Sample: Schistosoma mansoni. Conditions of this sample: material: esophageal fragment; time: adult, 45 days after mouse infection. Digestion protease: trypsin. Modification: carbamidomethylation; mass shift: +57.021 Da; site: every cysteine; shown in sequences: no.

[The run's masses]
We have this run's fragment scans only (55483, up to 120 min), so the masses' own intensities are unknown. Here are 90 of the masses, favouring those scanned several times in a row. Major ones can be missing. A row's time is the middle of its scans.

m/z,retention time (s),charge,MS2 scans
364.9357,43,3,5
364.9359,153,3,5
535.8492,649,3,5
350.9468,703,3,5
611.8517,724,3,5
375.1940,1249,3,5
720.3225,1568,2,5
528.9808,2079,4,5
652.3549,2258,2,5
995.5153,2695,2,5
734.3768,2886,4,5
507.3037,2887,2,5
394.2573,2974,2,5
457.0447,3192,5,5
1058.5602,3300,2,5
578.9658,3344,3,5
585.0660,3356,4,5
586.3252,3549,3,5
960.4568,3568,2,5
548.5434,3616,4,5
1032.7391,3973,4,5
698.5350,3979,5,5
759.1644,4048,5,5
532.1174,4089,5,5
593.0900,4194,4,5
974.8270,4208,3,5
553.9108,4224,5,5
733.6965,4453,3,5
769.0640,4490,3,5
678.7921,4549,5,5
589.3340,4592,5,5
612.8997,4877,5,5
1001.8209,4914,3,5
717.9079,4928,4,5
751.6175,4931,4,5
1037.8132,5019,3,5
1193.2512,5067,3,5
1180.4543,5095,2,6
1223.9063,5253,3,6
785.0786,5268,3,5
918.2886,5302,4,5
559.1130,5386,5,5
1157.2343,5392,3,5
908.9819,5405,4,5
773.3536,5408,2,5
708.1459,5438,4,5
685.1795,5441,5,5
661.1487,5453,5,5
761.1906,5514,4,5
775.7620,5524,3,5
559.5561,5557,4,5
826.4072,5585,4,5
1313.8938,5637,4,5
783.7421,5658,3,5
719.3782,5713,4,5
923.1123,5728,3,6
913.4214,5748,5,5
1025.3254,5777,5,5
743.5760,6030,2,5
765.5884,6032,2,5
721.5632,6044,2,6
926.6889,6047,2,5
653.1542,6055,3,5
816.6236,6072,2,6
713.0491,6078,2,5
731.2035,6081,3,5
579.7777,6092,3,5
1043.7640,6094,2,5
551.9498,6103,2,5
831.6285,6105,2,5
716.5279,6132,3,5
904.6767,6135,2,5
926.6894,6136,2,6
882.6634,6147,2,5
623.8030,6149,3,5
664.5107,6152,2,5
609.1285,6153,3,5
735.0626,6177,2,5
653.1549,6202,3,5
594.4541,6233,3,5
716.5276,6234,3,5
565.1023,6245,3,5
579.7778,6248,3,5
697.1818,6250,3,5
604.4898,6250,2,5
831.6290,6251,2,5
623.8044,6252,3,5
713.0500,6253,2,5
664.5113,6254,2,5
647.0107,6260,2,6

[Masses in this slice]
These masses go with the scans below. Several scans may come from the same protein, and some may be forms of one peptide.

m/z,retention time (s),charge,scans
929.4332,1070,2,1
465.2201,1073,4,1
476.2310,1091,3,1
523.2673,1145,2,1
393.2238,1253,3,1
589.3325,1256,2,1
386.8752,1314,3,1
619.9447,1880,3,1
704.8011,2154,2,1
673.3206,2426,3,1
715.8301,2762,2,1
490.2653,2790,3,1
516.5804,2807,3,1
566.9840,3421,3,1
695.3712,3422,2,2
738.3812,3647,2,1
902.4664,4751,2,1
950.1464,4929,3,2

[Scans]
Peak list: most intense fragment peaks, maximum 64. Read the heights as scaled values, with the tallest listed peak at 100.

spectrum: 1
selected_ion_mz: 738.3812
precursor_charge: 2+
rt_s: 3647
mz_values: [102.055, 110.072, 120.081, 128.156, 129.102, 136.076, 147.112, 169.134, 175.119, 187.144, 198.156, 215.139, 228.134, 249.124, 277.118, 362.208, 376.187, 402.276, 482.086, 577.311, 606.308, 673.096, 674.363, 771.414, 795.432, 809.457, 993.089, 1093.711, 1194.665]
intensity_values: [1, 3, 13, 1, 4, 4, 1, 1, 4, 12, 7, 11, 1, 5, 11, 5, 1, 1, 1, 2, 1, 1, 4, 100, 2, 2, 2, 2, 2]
Putative peptide: TLFEVDPPPGFTR
Estimated confidence: secure, 99%
Other contenders: none found
Protein: HEAT repeat protein (G4LVD2)
Identified fragments:
  102.06 imm. E
  120.08 imm. F
  175.12 y1
  187.14 a2
  215.14 b2
  249.12 internal-FT
  277.12 internal-FE
  362.21 b3
  376.19 internal-FEV
  577.31 y5
  674.36 y6
  771.41 y7

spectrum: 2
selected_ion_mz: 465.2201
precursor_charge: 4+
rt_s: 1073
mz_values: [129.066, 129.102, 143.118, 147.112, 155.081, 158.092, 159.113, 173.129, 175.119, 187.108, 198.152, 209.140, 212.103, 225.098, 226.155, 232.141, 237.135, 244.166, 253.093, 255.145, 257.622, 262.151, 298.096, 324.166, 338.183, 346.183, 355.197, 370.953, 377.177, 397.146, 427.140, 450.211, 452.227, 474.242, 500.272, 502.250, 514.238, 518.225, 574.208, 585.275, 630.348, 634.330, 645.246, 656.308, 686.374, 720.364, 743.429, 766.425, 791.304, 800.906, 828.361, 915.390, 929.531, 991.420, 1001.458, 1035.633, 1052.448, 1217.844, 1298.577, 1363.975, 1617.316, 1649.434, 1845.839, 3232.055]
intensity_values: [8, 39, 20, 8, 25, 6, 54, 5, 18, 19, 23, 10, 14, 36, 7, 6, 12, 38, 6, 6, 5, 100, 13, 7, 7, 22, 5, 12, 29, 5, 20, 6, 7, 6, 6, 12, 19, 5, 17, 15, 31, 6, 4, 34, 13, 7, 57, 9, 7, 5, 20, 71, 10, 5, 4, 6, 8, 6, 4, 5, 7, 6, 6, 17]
Putative peptide: GPGASHVTVHSGDAAHDSR
Estimated confidence: secure, 99%
Other contenders: none found
Protein: HEAT repeat protein (G4LVD2)
Identified fragments:
  155.08 b2
  158.09 y1-NH3
  175.12 y1
  212.10 b3
  257.62 y4 2+
  262.15 y2
  324.17 internal-SHV
  338.18 internal-HVT
  377.18 y3
  397.15 internal-HSGD
  450.21 internal-PGASH
  514.24 y4
  585.28 y5
  656.31 y6
  828.36 y8
  915.39 y9
  1052.45 y10

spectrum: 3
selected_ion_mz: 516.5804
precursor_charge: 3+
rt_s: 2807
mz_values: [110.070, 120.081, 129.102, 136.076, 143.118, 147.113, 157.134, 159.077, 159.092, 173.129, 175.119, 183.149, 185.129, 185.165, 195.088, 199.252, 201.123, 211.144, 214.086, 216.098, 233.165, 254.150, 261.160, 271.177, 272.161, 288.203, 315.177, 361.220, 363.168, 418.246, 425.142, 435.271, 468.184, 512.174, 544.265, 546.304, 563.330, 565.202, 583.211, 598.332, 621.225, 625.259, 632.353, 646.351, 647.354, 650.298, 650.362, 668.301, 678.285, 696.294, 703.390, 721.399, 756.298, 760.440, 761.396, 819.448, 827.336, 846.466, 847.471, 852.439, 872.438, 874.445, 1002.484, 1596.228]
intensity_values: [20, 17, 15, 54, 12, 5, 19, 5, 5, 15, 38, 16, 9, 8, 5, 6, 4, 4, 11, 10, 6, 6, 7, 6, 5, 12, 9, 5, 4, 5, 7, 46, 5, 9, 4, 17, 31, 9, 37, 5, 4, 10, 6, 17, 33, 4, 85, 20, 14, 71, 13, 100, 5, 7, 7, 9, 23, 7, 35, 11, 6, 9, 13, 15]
Putative peptide: ASGHDDLMASQFLR
Estimated confidence: secure, 99%
Other contenders: none found
Protein: HEAT repeat protein (G4LVD2)
Identified fragments:
  110.07 imm. H
  120.08 imm. F
  159.08 b2
  175.12 y1
  195.09 internal-GH
  216.10 b3
  233.17 internal-FL-CO
  261.16 internal-FL
  271.18 y2-NH3
  288.20 y2
  363.17 internal-SQF
  418.25 y3-NH3
  425.14 internal-GHDD
  435.27 y3
  468.18 b5
  546.30 y4-NH3
  563.33 y4
  565.20 b6-H2O
  583.21 b6
  632.35 y5-H2O
  650.36 y5
  668.30 a7
  678.29 b7-H2O
  696.29 b7
  703.39 y6-H2O
  721.40 y6
  827.34 b8
  852.44 y7
Probable second peptide in the scan: ALSIGIDSVR/2 at m/z 515.80, with b2 185.13, b3 272.16, y3 361.22, y6 646.35, y8 846.47

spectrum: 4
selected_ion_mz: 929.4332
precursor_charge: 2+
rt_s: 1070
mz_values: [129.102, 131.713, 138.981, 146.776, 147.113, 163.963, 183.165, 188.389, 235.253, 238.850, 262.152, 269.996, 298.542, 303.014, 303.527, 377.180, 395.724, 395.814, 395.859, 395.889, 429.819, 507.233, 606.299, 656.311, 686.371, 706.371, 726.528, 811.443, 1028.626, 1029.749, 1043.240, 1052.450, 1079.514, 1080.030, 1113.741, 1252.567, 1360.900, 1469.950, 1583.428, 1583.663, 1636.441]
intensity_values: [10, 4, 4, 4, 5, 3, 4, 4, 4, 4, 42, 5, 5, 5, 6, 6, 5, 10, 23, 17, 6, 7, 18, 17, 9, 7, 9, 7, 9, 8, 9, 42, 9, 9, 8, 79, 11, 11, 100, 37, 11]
The same neutral mass as scan 2, in a different charge state and at about the same time. Shared peaks include scan 2's y2, y3, y6 and y10.
Putative peptide: GPGASHVTVHSGDAAHDSR
Estimated confidence: probable, 90%
Other contenders: none found
Protein: HEAT repeat protein (G4LVD2)
Identified fragments:
  262.15 y2
  377.18 y3
  507.23 b6
  606.30 b7
  656.31 y6
  1052.45 y10
  1252.57 y12

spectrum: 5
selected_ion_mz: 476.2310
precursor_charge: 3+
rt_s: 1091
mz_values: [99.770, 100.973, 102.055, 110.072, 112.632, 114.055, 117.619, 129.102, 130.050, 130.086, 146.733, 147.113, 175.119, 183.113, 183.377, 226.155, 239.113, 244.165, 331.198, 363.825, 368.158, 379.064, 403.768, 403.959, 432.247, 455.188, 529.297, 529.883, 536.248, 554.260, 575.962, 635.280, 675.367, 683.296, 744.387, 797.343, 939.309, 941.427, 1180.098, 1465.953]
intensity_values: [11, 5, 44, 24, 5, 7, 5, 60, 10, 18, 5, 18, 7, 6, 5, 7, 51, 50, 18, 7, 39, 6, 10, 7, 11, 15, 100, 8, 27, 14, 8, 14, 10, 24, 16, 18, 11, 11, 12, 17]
Putative peptide: THESVENTPTSPK
Estimated confidence: secure, 99%
Other contenders: none found
Protein: Nucleolar protein 12 (G4VSL0)
Identified fragments:
  102.06 imm. E
  110.07 imm. H
  129.10 y1-H2O
  130.09 y1-NH3
  147.11 y1
  226.16 y2-H2O
  239.11 b2
  244.17 y2
  331.20 y3
  368.16 b3
  432.25 y4
  455.19 b4
  529.30 y5
  536.25 b5-H2O
  554.26 b5
  683.30 b6
  744.39 y7
  797.34 b7

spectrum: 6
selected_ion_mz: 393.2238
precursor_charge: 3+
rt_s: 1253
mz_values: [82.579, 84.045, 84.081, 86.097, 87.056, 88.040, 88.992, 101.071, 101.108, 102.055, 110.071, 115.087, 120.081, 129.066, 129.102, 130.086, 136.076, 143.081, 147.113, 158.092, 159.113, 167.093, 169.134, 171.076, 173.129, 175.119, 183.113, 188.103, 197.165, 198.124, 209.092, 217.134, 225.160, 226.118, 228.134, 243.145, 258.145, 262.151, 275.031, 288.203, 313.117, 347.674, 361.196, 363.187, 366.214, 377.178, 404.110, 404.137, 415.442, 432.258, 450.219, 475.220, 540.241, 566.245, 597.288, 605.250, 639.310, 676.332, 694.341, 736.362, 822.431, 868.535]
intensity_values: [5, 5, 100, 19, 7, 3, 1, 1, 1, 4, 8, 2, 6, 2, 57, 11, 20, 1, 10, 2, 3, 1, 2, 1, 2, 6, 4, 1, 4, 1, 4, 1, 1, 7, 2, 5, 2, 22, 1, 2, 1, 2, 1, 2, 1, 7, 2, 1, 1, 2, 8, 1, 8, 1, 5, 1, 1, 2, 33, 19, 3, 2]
Putative peptide: KLNKPFSSEK
Estimated confidence: secure, 98%
Other contenders: none found
Protein: Nucleolar protein 12 (G4VSL0)
Identified fragments:
  84.05 imm. E-H2O
  84.08 imm. K-NH3
  86.10 imm. L/I
  87.06 imm. N
  101.11 a1
  102.06 imm. E
  120.08 imm. F
  129.10 y1-H2O
  130.09 y1-NH3
  147.11 y1
  225.16 b2-NH3
  258.15 y2-H2O
  347.67 y6 2+
  363.19 y3
  450.22 y4
  597.29 y5
  676.33 y6-H2O
  694.34 y6
  822.43 y7

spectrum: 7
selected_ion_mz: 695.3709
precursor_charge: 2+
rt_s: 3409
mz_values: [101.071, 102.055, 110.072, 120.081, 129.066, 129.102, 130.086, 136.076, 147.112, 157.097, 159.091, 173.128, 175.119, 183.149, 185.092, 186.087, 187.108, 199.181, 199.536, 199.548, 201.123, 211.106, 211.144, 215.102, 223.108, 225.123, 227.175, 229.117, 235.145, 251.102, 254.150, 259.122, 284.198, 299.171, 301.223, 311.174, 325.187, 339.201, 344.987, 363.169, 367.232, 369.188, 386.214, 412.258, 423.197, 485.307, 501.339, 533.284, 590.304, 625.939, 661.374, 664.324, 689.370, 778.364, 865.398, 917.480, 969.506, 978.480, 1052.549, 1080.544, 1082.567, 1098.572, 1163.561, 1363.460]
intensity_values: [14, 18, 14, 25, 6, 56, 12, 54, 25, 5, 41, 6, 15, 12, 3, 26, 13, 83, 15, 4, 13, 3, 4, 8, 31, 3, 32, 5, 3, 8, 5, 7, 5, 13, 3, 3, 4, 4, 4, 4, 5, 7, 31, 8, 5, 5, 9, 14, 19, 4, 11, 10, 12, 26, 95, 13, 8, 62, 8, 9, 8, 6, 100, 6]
Putative peptide: LIGQISNMFPNR
Estimated confidence: secure, 99%
Other contenders: none found
Protein: HEAT repeat protein (G4LVD2)
Identified fragments:
  101.07 imm. Q
  120.08 imm. F
  173.13 internal-IS-CO
  175.12 y1
  186.09 internal-GQ
  199.18 a2
  201.12 internal-IS
  227.18 b2
  284.20 b3
  299.17 internal-IGQ
  369.19 y3-NH3
  386.21 y3
  412.26 b4
  533.28 y4
  664.32 y5
  778.36 y6
  865.40 y7
  978.48 y8
  1163.56 y10

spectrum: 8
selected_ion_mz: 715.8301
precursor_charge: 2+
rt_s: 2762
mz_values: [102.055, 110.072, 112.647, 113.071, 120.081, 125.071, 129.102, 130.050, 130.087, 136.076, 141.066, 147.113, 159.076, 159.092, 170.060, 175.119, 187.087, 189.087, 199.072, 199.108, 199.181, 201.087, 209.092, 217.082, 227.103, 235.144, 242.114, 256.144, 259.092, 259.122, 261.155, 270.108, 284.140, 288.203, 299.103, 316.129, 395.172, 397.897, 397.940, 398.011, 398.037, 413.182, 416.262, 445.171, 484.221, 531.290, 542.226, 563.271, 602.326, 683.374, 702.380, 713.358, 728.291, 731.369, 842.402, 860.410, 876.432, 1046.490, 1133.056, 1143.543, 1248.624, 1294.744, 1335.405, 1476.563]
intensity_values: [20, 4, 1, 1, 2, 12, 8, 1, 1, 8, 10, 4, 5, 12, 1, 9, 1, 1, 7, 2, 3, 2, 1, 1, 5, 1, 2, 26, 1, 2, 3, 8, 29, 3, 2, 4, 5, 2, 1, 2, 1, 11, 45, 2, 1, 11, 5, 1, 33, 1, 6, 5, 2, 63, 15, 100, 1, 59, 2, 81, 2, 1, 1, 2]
Putative peptide: ASEPWEEADGAIR
Estimated confidence: secure, 99%
Other contenders: none found
Protein: HEAT repeat protein (G4LVD2)
Identified fragments:
  102.06 imm. E
  141.07 b2-H2O
  159.08 b2
  159.09 imm. W
  175.12 y1
  189.09 internal-SE-CO
  199.07 internal-SE-H2O
  199.11 internal-EP-CO
  201.09 internal-EA
  209.09 internal-EP-H2O
  217.08 internal-SE
  227.10 internal-EP
  256.14 internal-PW-CO
  259.09 internal-EE
  270.11 b3-H2O
  284.14 internal-PW
  288.20 y2
  316.13 internal-WE
  395.17 internal-EPW-H2O
  413.18 internal-EPW
  416.26 y4
  445.17 internal-WEE
  531.29 y5
  542.23 internal-EPWE
  563.27 y10-H2O 2+
  602.33 y6
  713.36 y7-H2O
  728.29 internal-PWEEAD
  731.37 y7
  842.40 y8-H2O
  860.41 y8
  1046.49 y9
  1143.54 y10

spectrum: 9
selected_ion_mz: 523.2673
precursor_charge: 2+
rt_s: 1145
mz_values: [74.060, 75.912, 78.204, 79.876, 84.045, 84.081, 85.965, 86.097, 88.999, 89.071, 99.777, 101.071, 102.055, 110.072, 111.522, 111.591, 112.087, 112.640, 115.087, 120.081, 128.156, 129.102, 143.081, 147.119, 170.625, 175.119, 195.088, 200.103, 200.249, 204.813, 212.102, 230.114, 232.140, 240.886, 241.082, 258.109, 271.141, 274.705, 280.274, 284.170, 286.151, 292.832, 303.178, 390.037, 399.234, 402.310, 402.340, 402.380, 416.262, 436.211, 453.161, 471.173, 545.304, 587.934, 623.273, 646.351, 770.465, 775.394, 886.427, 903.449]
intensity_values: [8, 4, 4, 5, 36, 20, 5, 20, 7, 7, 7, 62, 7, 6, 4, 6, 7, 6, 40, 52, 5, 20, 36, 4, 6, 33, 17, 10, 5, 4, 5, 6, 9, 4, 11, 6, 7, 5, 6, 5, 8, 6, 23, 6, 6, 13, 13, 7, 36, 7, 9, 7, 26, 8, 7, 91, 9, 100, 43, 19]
Putative peptide: AAQETEIQR
Estimated confidence: secure, 99%
Other contenders: none found
Protein: Leucine-rich repeat flightless-interacting protein 2 (A0A5K4F4D7)
Identified fragments:
  74.06 imm. T
  84.05 imm. E-H2O
  86.10 imm. L/I
  101.07 imm. Q
  102.06 imm. E
  112.09 imm. R-NH3
  115.09 a2
  143.08 b2
  175.12 y1
  200.10 internal-AQ
  230.11 internal-QE-CO
  258.11 internal-QE
  271.14 b3
  286.15 y2-NH3
  303.18 y2
  399.23 y3-NH3
  416.26 y3
  545.30 y4
  646.35 y5
  775.39 y6
  886.43 y7-NH3
  903.45 y7

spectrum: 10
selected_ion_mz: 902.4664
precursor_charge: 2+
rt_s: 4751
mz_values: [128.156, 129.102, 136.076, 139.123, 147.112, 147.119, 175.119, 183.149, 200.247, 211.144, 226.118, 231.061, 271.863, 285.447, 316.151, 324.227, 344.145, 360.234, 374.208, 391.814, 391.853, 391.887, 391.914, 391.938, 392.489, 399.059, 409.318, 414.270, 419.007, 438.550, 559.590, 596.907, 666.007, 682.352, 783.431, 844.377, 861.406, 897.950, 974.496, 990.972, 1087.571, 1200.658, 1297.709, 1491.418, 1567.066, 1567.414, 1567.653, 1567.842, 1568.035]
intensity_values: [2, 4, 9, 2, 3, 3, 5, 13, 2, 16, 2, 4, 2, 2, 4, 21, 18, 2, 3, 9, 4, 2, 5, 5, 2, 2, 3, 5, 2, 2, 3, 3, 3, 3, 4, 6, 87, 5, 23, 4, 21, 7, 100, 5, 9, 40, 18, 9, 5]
Putative peptide: DDIYPILLPAMCLNR
Estimated confidence: probable, 90%
Other contenders: none found
Protein: HEAT repeat protein (G4LVD2)
Identified fragments:
  136.08 imm. Y
  175.12 y1
  183.15 internal-PI-CO
  211.14 internal-PI
  231.06 b2
  316.15 a3
  324.23 internal-PIL
  344.15 b3
  374.21 internal-IYP
  844.38 y7-NH3
  861.41 y7
  974.50 y8
  1087.57 y9
  1200.66 y10
  1297.71 y11

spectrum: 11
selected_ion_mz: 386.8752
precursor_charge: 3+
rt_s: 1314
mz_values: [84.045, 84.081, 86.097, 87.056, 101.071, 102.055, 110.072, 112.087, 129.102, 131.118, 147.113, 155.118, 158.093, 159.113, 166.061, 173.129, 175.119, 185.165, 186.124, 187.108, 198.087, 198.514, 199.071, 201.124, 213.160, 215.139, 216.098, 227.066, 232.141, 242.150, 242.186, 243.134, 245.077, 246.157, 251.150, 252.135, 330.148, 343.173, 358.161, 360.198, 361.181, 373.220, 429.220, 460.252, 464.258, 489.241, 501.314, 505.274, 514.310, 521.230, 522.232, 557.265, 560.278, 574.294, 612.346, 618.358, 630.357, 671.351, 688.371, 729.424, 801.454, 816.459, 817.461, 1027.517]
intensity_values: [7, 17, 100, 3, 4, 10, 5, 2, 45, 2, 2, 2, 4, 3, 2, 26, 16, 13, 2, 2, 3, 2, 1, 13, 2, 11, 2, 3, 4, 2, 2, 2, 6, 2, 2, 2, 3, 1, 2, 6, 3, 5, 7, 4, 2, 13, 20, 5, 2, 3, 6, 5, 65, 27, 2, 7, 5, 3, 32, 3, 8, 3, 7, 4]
Putative peptide: LEDLKAENAR
Estimated confidence: secure, 99%
Other contenders: none found
Protein: Leucine-rich repeat flightless-interacting protein 2 (A0A5K4F4D7)
Identified fragments:
  84.05 imm. E-H2O
  84.08 imm. K-NH3
  86.10 imm. L/I
  87.06 imm. N
  102.06 imm. E
  112.09 imm. R-NH3
  158.09 y1-NH3
  175.12 y1
  215.14 a2
  227.07 internal-ED-H2O
  242.19 internal-LK
  243.13 b2
  245.08 internal-ED
  246.16 y2
  343.17 y3-NH3
  358.16 b3
  360.20 y3
  489.24 y4
  560.28 y5
  671.35 y6-NH3
  688.37 y6
  801.45 y7
  1027.52 y9-H2O
Probable second peptide in the scan: VLQSVEPTRK/3 at m/z 386.23, with y1 147.11, b2 213.16, y4 501.31, y5 630.36, y6 729.42, y7 816.46

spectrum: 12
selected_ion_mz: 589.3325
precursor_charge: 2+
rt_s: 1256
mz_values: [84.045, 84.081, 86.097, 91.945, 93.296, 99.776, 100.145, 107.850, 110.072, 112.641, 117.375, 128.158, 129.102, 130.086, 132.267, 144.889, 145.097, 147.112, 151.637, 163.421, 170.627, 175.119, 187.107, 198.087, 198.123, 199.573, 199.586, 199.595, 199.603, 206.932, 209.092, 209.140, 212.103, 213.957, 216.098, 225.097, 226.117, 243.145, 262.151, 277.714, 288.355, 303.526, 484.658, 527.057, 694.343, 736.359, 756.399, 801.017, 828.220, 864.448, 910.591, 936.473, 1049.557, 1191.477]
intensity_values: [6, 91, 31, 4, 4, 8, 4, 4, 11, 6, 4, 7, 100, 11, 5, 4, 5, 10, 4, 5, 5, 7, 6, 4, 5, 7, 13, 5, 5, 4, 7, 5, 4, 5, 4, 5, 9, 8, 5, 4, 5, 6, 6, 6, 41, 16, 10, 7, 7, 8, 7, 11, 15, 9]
Putative peptide: KLNKPFSSEK
Estimated confidence: probable, 90%
Other contenders: none found
Protein: Nucleolar protein 12 (G4VSL0)
Identified fragments:
  84.05 imm. E-H2O
  84.08 imm. K-NH3
  86.10 imm. L/I
  129.10 y1-H2O
  130.09 y1-NH3
  147.11 y1
  694.34 y6
  936.47 y8
  1049.56 y9

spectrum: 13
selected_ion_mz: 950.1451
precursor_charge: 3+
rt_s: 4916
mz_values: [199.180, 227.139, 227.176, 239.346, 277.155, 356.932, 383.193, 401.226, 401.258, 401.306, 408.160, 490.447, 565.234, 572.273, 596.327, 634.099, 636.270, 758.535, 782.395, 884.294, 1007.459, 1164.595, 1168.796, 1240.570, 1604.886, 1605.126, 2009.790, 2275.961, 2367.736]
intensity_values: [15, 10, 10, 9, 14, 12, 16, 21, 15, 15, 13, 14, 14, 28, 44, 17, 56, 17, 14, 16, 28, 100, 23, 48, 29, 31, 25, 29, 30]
Putative peptide: LLGQYLVPAVDYYIQQSDADNHAVR
Estimated confidence: uncertain, 60%
Other contenders: none found
Protein: HEAT repeat protein (G4LVD2), if the peptide is right
Identified fragments:
  199.18 a2
  227.18 b2
  383.19 y7-NH3 2+
  596.33 y5
  782.40 y7
  1240.57 y11

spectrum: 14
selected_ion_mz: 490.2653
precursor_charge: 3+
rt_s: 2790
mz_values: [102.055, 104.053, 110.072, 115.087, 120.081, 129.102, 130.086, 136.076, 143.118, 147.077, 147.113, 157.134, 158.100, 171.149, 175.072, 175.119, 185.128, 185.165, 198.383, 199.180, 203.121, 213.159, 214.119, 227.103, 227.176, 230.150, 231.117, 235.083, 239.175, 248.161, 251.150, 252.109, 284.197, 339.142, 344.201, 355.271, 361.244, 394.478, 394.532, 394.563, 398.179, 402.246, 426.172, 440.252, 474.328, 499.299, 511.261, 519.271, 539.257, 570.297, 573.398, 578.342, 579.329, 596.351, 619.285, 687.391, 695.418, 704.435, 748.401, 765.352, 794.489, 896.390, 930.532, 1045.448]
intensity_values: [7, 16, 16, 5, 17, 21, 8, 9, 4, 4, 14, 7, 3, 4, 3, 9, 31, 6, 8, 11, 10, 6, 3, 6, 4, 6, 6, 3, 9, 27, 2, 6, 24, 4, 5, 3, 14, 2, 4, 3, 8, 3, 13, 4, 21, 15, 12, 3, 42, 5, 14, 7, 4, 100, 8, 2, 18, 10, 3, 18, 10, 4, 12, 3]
Putative peptide: SSNHLPEMVLITK
Estimated confidence: secure, 99%
Other contenders: none found
Protein: Leucine-rich repeat flightless-interacting protein 2 (A0A5K4F4D7)
Identified fragments:
  102.06 imm. E
  104.05 imm. M
  110.07 imm. H
  129.10 y1-H2O
  130.09 y1-NH3
  147.08 a2
  147.11 y1
  175.07 b2
  230.15 y2-H2O
  248.16 y2
  339.14 internal-SNH
  344.20 internal-MVL
  361.24 y3
  398.18 a4
  426.17 b4
  474.33 y4
  511.26 a5
  539.26 b5
  570.30 internal-PEMVL
  573.40 y5
  619.29 b6-NH3
  704.44 y6
  765.35 b7
  896.39 b8
  930.53 y8

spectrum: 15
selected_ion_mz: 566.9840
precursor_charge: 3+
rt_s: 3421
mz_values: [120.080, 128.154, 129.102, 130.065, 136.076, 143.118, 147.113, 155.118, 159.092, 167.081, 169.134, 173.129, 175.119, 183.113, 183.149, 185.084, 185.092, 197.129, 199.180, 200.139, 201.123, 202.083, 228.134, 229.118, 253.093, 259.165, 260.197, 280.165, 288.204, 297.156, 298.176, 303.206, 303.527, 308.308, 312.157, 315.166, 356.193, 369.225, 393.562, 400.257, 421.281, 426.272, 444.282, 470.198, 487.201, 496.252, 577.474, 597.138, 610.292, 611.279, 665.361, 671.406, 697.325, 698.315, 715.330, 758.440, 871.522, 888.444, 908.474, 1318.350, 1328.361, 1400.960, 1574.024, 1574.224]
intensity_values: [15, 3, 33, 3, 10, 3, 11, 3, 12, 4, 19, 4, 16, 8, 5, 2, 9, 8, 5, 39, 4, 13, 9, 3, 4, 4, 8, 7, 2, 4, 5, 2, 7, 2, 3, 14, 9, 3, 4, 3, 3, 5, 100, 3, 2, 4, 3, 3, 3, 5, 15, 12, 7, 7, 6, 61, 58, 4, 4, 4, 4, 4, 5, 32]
Putative peptide: NLQGTNSIISNIPSIK
Estimated confidence: secure, 99%
Other contenders: none found
Protein: Nucleolar protein 12 (G4VSL0)
Identified fragments:
  129.10 y1-H2O
  147.11 y1
  167.08 internal-PS-H2O
  173.13 internal-SI-CO
  183.11 internal-SI-H2O
  185.09 internal-PS
  200.14 a2
  201.12 internal-SI
  202.08 internal-NS
  228.13 b2
  260.20 y2
  280.17 internal-IPS-H2O
  297.16 internal-NSI-H2O
  298.18 internal-IPS
  315.17 internal-NSI
  356.19 b3
  426.27 y4-H2O
  444.28 y4
  496.25 b5-H2O
  610.29 b6-H2O
  611.28 b6-NH3
  671.41 y6
  697.33 b7-H2O
  698.32 b7-NH3
  715.33 b7
  758.44 y7
  871.52 y8

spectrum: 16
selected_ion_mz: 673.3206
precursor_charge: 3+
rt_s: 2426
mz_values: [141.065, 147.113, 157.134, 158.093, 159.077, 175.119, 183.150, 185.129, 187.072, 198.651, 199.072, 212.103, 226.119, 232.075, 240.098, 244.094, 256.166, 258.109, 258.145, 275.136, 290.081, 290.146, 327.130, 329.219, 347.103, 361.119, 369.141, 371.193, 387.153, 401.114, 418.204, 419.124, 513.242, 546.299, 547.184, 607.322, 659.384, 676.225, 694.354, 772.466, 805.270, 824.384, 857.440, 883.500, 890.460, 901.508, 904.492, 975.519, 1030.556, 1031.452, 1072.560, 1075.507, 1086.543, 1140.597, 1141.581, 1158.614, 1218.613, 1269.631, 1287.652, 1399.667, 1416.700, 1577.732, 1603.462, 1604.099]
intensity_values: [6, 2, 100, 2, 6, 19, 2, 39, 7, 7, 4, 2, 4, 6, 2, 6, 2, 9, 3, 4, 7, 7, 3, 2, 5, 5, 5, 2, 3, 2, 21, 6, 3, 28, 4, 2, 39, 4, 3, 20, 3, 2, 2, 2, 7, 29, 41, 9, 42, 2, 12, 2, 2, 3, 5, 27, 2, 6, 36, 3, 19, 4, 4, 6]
Putative peptide: AIADACEEQEEILKQDR
Estimated confidence: secure, 99%
Other contenders: none found
Protein: Leucine-rich repeat flightless-interacting protein 2 (A0A5K4F4D7)
Identified fragments:
  157.13 a2
  158.09 y1-NH3
  159.08 internal-AD-CO
  175.12 y1
  185.13 b2
  187.07 internal-AD
  232.08 internal-AC
  240.10 internal-EQ-H2O
  256.17 b3
  258.11 internal-EQ
  290.08 internal-CE
  290.15 y2
  347.10 internal-DAC
  361.12 internal-ACE
  369.14 internal-EEQ-H2O
  371.19 b4
  387.15 internal-EEQ
  401.11 internal-CEE-H2O
  418.20 y3
  419.12 internal-CEE
  546.30 y4
  547.18 internal-CEEQ
  659.38 y5
  772.47 y6
  824.38 y13 2+
  883.50 y7-H2O
  901.51 y7
  1030.56 y8
  1140.60 y9-H2O
  1141.58 y9-NH3
  1158.61 y9
  1287.65 y10
  1399.67 y11-NH3
  1416.70 y11
Probable second peptide in the scan: AGDQAPLSVTMTR/2 at m/z 673.84, with b3 244.09, y5 607.32, y6 694.35, y8 904.49, y11 1218.61

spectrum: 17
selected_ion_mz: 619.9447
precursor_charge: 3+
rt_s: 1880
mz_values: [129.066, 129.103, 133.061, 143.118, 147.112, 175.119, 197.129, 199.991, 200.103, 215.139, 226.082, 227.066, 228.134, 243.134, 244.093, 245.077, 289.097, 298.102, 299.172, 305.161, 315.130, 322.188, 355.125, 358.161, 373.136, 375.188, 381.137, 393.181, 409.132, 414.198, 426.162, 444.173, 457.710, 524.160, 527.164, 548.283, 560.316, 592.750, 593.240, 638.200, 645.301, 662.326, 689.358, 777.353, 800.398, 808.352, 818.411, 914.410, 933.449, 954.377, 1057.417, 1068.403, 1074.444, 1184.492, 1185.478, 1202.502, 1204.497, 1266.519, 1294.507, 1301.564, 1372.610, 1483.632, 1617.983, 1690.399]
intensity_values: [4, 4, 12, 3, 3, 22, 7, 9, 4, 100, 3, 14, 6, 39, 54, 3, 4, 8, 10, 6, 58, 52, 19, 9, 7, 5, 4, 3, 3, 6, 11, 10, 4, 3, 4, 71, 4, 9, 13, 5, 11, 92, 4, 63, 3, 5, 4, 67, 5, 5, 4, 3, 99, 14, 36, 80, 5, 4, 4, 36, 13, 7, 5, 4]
Putative peptide: LEDQAVQCHDNPEFR
Estimated confidence: secure, 99%
Other contenders: none found
Protein: HEAT repeat protein (G4LVD2)
Identified fragments:
  175.12 y1
  200.10 internal-QA
  215.14 a2
  227.07 internal-ED-H2O
  228.13 internal-VQ
  243.13 b2
  244.09 internal-DQ
  245.08 internal-ED
  289.10 internal-QC
  299.17 internal-QAV
  305.16 y2-NH3
  315.13 internal-DQA
  322.19 y2
  355.13 internal-EDQ-H2O
  358.16 b3
  373.14 internal-EDQ
  414.20 internal-DQAV
  444.17 internal-EDQA
  457.71 y7 2+
  527.16 internal-CHDN
  548.28 y4
  592.75 y9-H2O 2+
  593.24 y9-NH3 2+
  645.30 y5-NH3
  662.33 y5
  777.35 y6
  808.35 y13 2+
  914.41 y7
  1057.42 y8-NH3
  1074.44 y8
  1184.49 y9-H2O
  1185.48 y9-NH3
  1202.50 y9
  1301.56 y10
  1372.61 y11
  1483.63 y12-NH3

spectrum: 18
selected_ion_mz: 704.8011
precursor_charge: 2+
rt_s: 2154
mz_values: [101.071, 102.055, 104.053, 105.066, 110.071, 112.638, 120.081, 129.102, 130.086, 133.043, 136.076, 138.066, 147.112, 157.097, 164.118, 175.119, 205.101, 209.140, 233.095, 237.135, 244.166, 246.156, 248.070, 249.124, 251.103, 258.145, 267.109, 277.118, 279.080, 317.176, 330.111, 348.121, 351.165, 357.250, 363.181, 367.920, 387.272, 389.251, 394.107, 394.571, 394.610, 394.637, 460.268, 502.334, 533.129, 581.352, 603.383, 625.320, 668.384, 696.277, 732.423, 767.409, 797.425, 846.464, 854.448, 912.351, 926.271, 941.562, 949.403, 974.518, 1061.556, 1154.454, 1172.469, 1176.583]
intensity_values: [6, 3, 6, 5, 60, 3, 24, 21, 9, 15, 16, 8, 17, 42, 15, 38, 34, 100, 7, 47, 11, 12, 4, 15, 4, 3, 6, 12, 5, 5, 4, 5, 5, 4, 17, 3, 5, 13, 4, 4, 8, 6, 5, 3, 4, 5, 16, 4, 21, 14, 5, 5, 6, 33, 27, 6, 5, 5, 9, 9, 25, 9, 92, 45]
Putative peptide: HVPYTDMSDMGR
Estimated confidence: probable, 90%
Other contenders: none found
Protein: Leucine-rich repeat flightless-interacting protein 2 (A0A5K4F4D7)
Identified fragments:
  104.05 imm. M
  110.07 imm. H
  136.08 imm. Y
  175.12 y1
  209.14 a2
  237.14 b2
  330.11 internal-TDM-H2O
  348.12 internal-TDM
  363.18 y3
  696.28 y6
  912.35 y8
  1154.45 y10-H2O
  1172.47 y10

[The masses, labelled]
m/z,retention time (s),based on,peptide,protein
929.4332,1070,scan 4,GPGASHVTVHSGDAAHDSR,HEAT repeat protein (G4LVD2)
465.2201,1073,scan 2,GPGASHVTVHSGDAAHDSR,HEAT repeat protein (G4LVD2)
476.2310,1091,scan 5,THESVENTPTSPK,Nucleolar protein 12 (G4VSL0)
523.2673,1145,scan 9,AAQETEIQR,Leucine-rich repeat flightless-interacting protein 2 (A0A5K4F4D7)
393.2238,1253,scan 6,KLNKPFSSEK,Nucleolar protein 12 (G4VSL0)
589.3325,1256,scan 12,KLNKPFSSEK,Nucleolar protein 12 (G4VSL0)
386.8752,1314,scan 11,LEDLKAENAR,Leucine-rich repeat flightless-interacting protein 2 (A0A5K4F4D7)
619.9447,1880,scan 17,LEDQAVQCHDNPEFR,HEAT repeat protein (G4LVD2)
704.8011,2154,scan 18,HVPYTDMSDMGR,Leucine-rich repeat flightless-interacting protein 2 (A0A5K4F4D7)
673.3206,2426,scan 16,AIADACEEQEEILKQDR,Leucine-rich repeat flightless-interacting protein 2 (A0A5K4F4D7)
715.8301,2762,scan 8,ASEPWEEADGAIR,HEAT repeat protein (G4LVD2)
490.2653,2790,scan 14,SSNHLPEMVLITK,Leucine-rich repeat flightless-interacting protein 2 (A0A5K4F4D7)
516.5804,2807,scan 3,ASGHDDLMASQFLR,HEAT repeat protein (G4LVD2)
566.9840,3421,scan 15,NLQGTNSIISNIPSIK,Nucleolar protein 12 (G4VSL0)
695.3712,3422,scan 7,LIGQISNMFPNR,HEAT repeat protein (G4LVD2)
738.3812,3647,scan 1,TLFEVDPPPGFTR,HEAT repeat protein (G4LVD2)
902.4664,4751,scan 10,DDIYPILLPAMCLNR,HEAT repeat protein (G4LVD2)
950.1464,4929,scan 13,LLGQYLVPAVDYYIQQSDADNHAVR (uncertain),"HEAT repeat protein (G4LVD2), if the peptide is right"

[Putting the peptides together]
- Scans 1, 2, 3, 4, 7, 8, 10 and 17: 7 peptides of HEAT repeat protein (G4LVD2). These scans cover residues 97-111, 290-317, 429-442, 505-523 and 556-580 of its 689 residues. Scan 13 may belong here too.
- Scans 5, 6, 12 and 15: 3 peptides of Nucleolar protein 12 (G4VSL0). These scans cover residues 34-49, 203-215 and 465-474 of its 765 residues.
- Scans 9, 11, 14, 16 and 18: 5 peptides of Leucine-rich repeat flightless-interacting protein 2 (A0A5K4F4D7). These scans cover residues 5-25, 260-272, 383-399 and 413-422 of its 453 residues.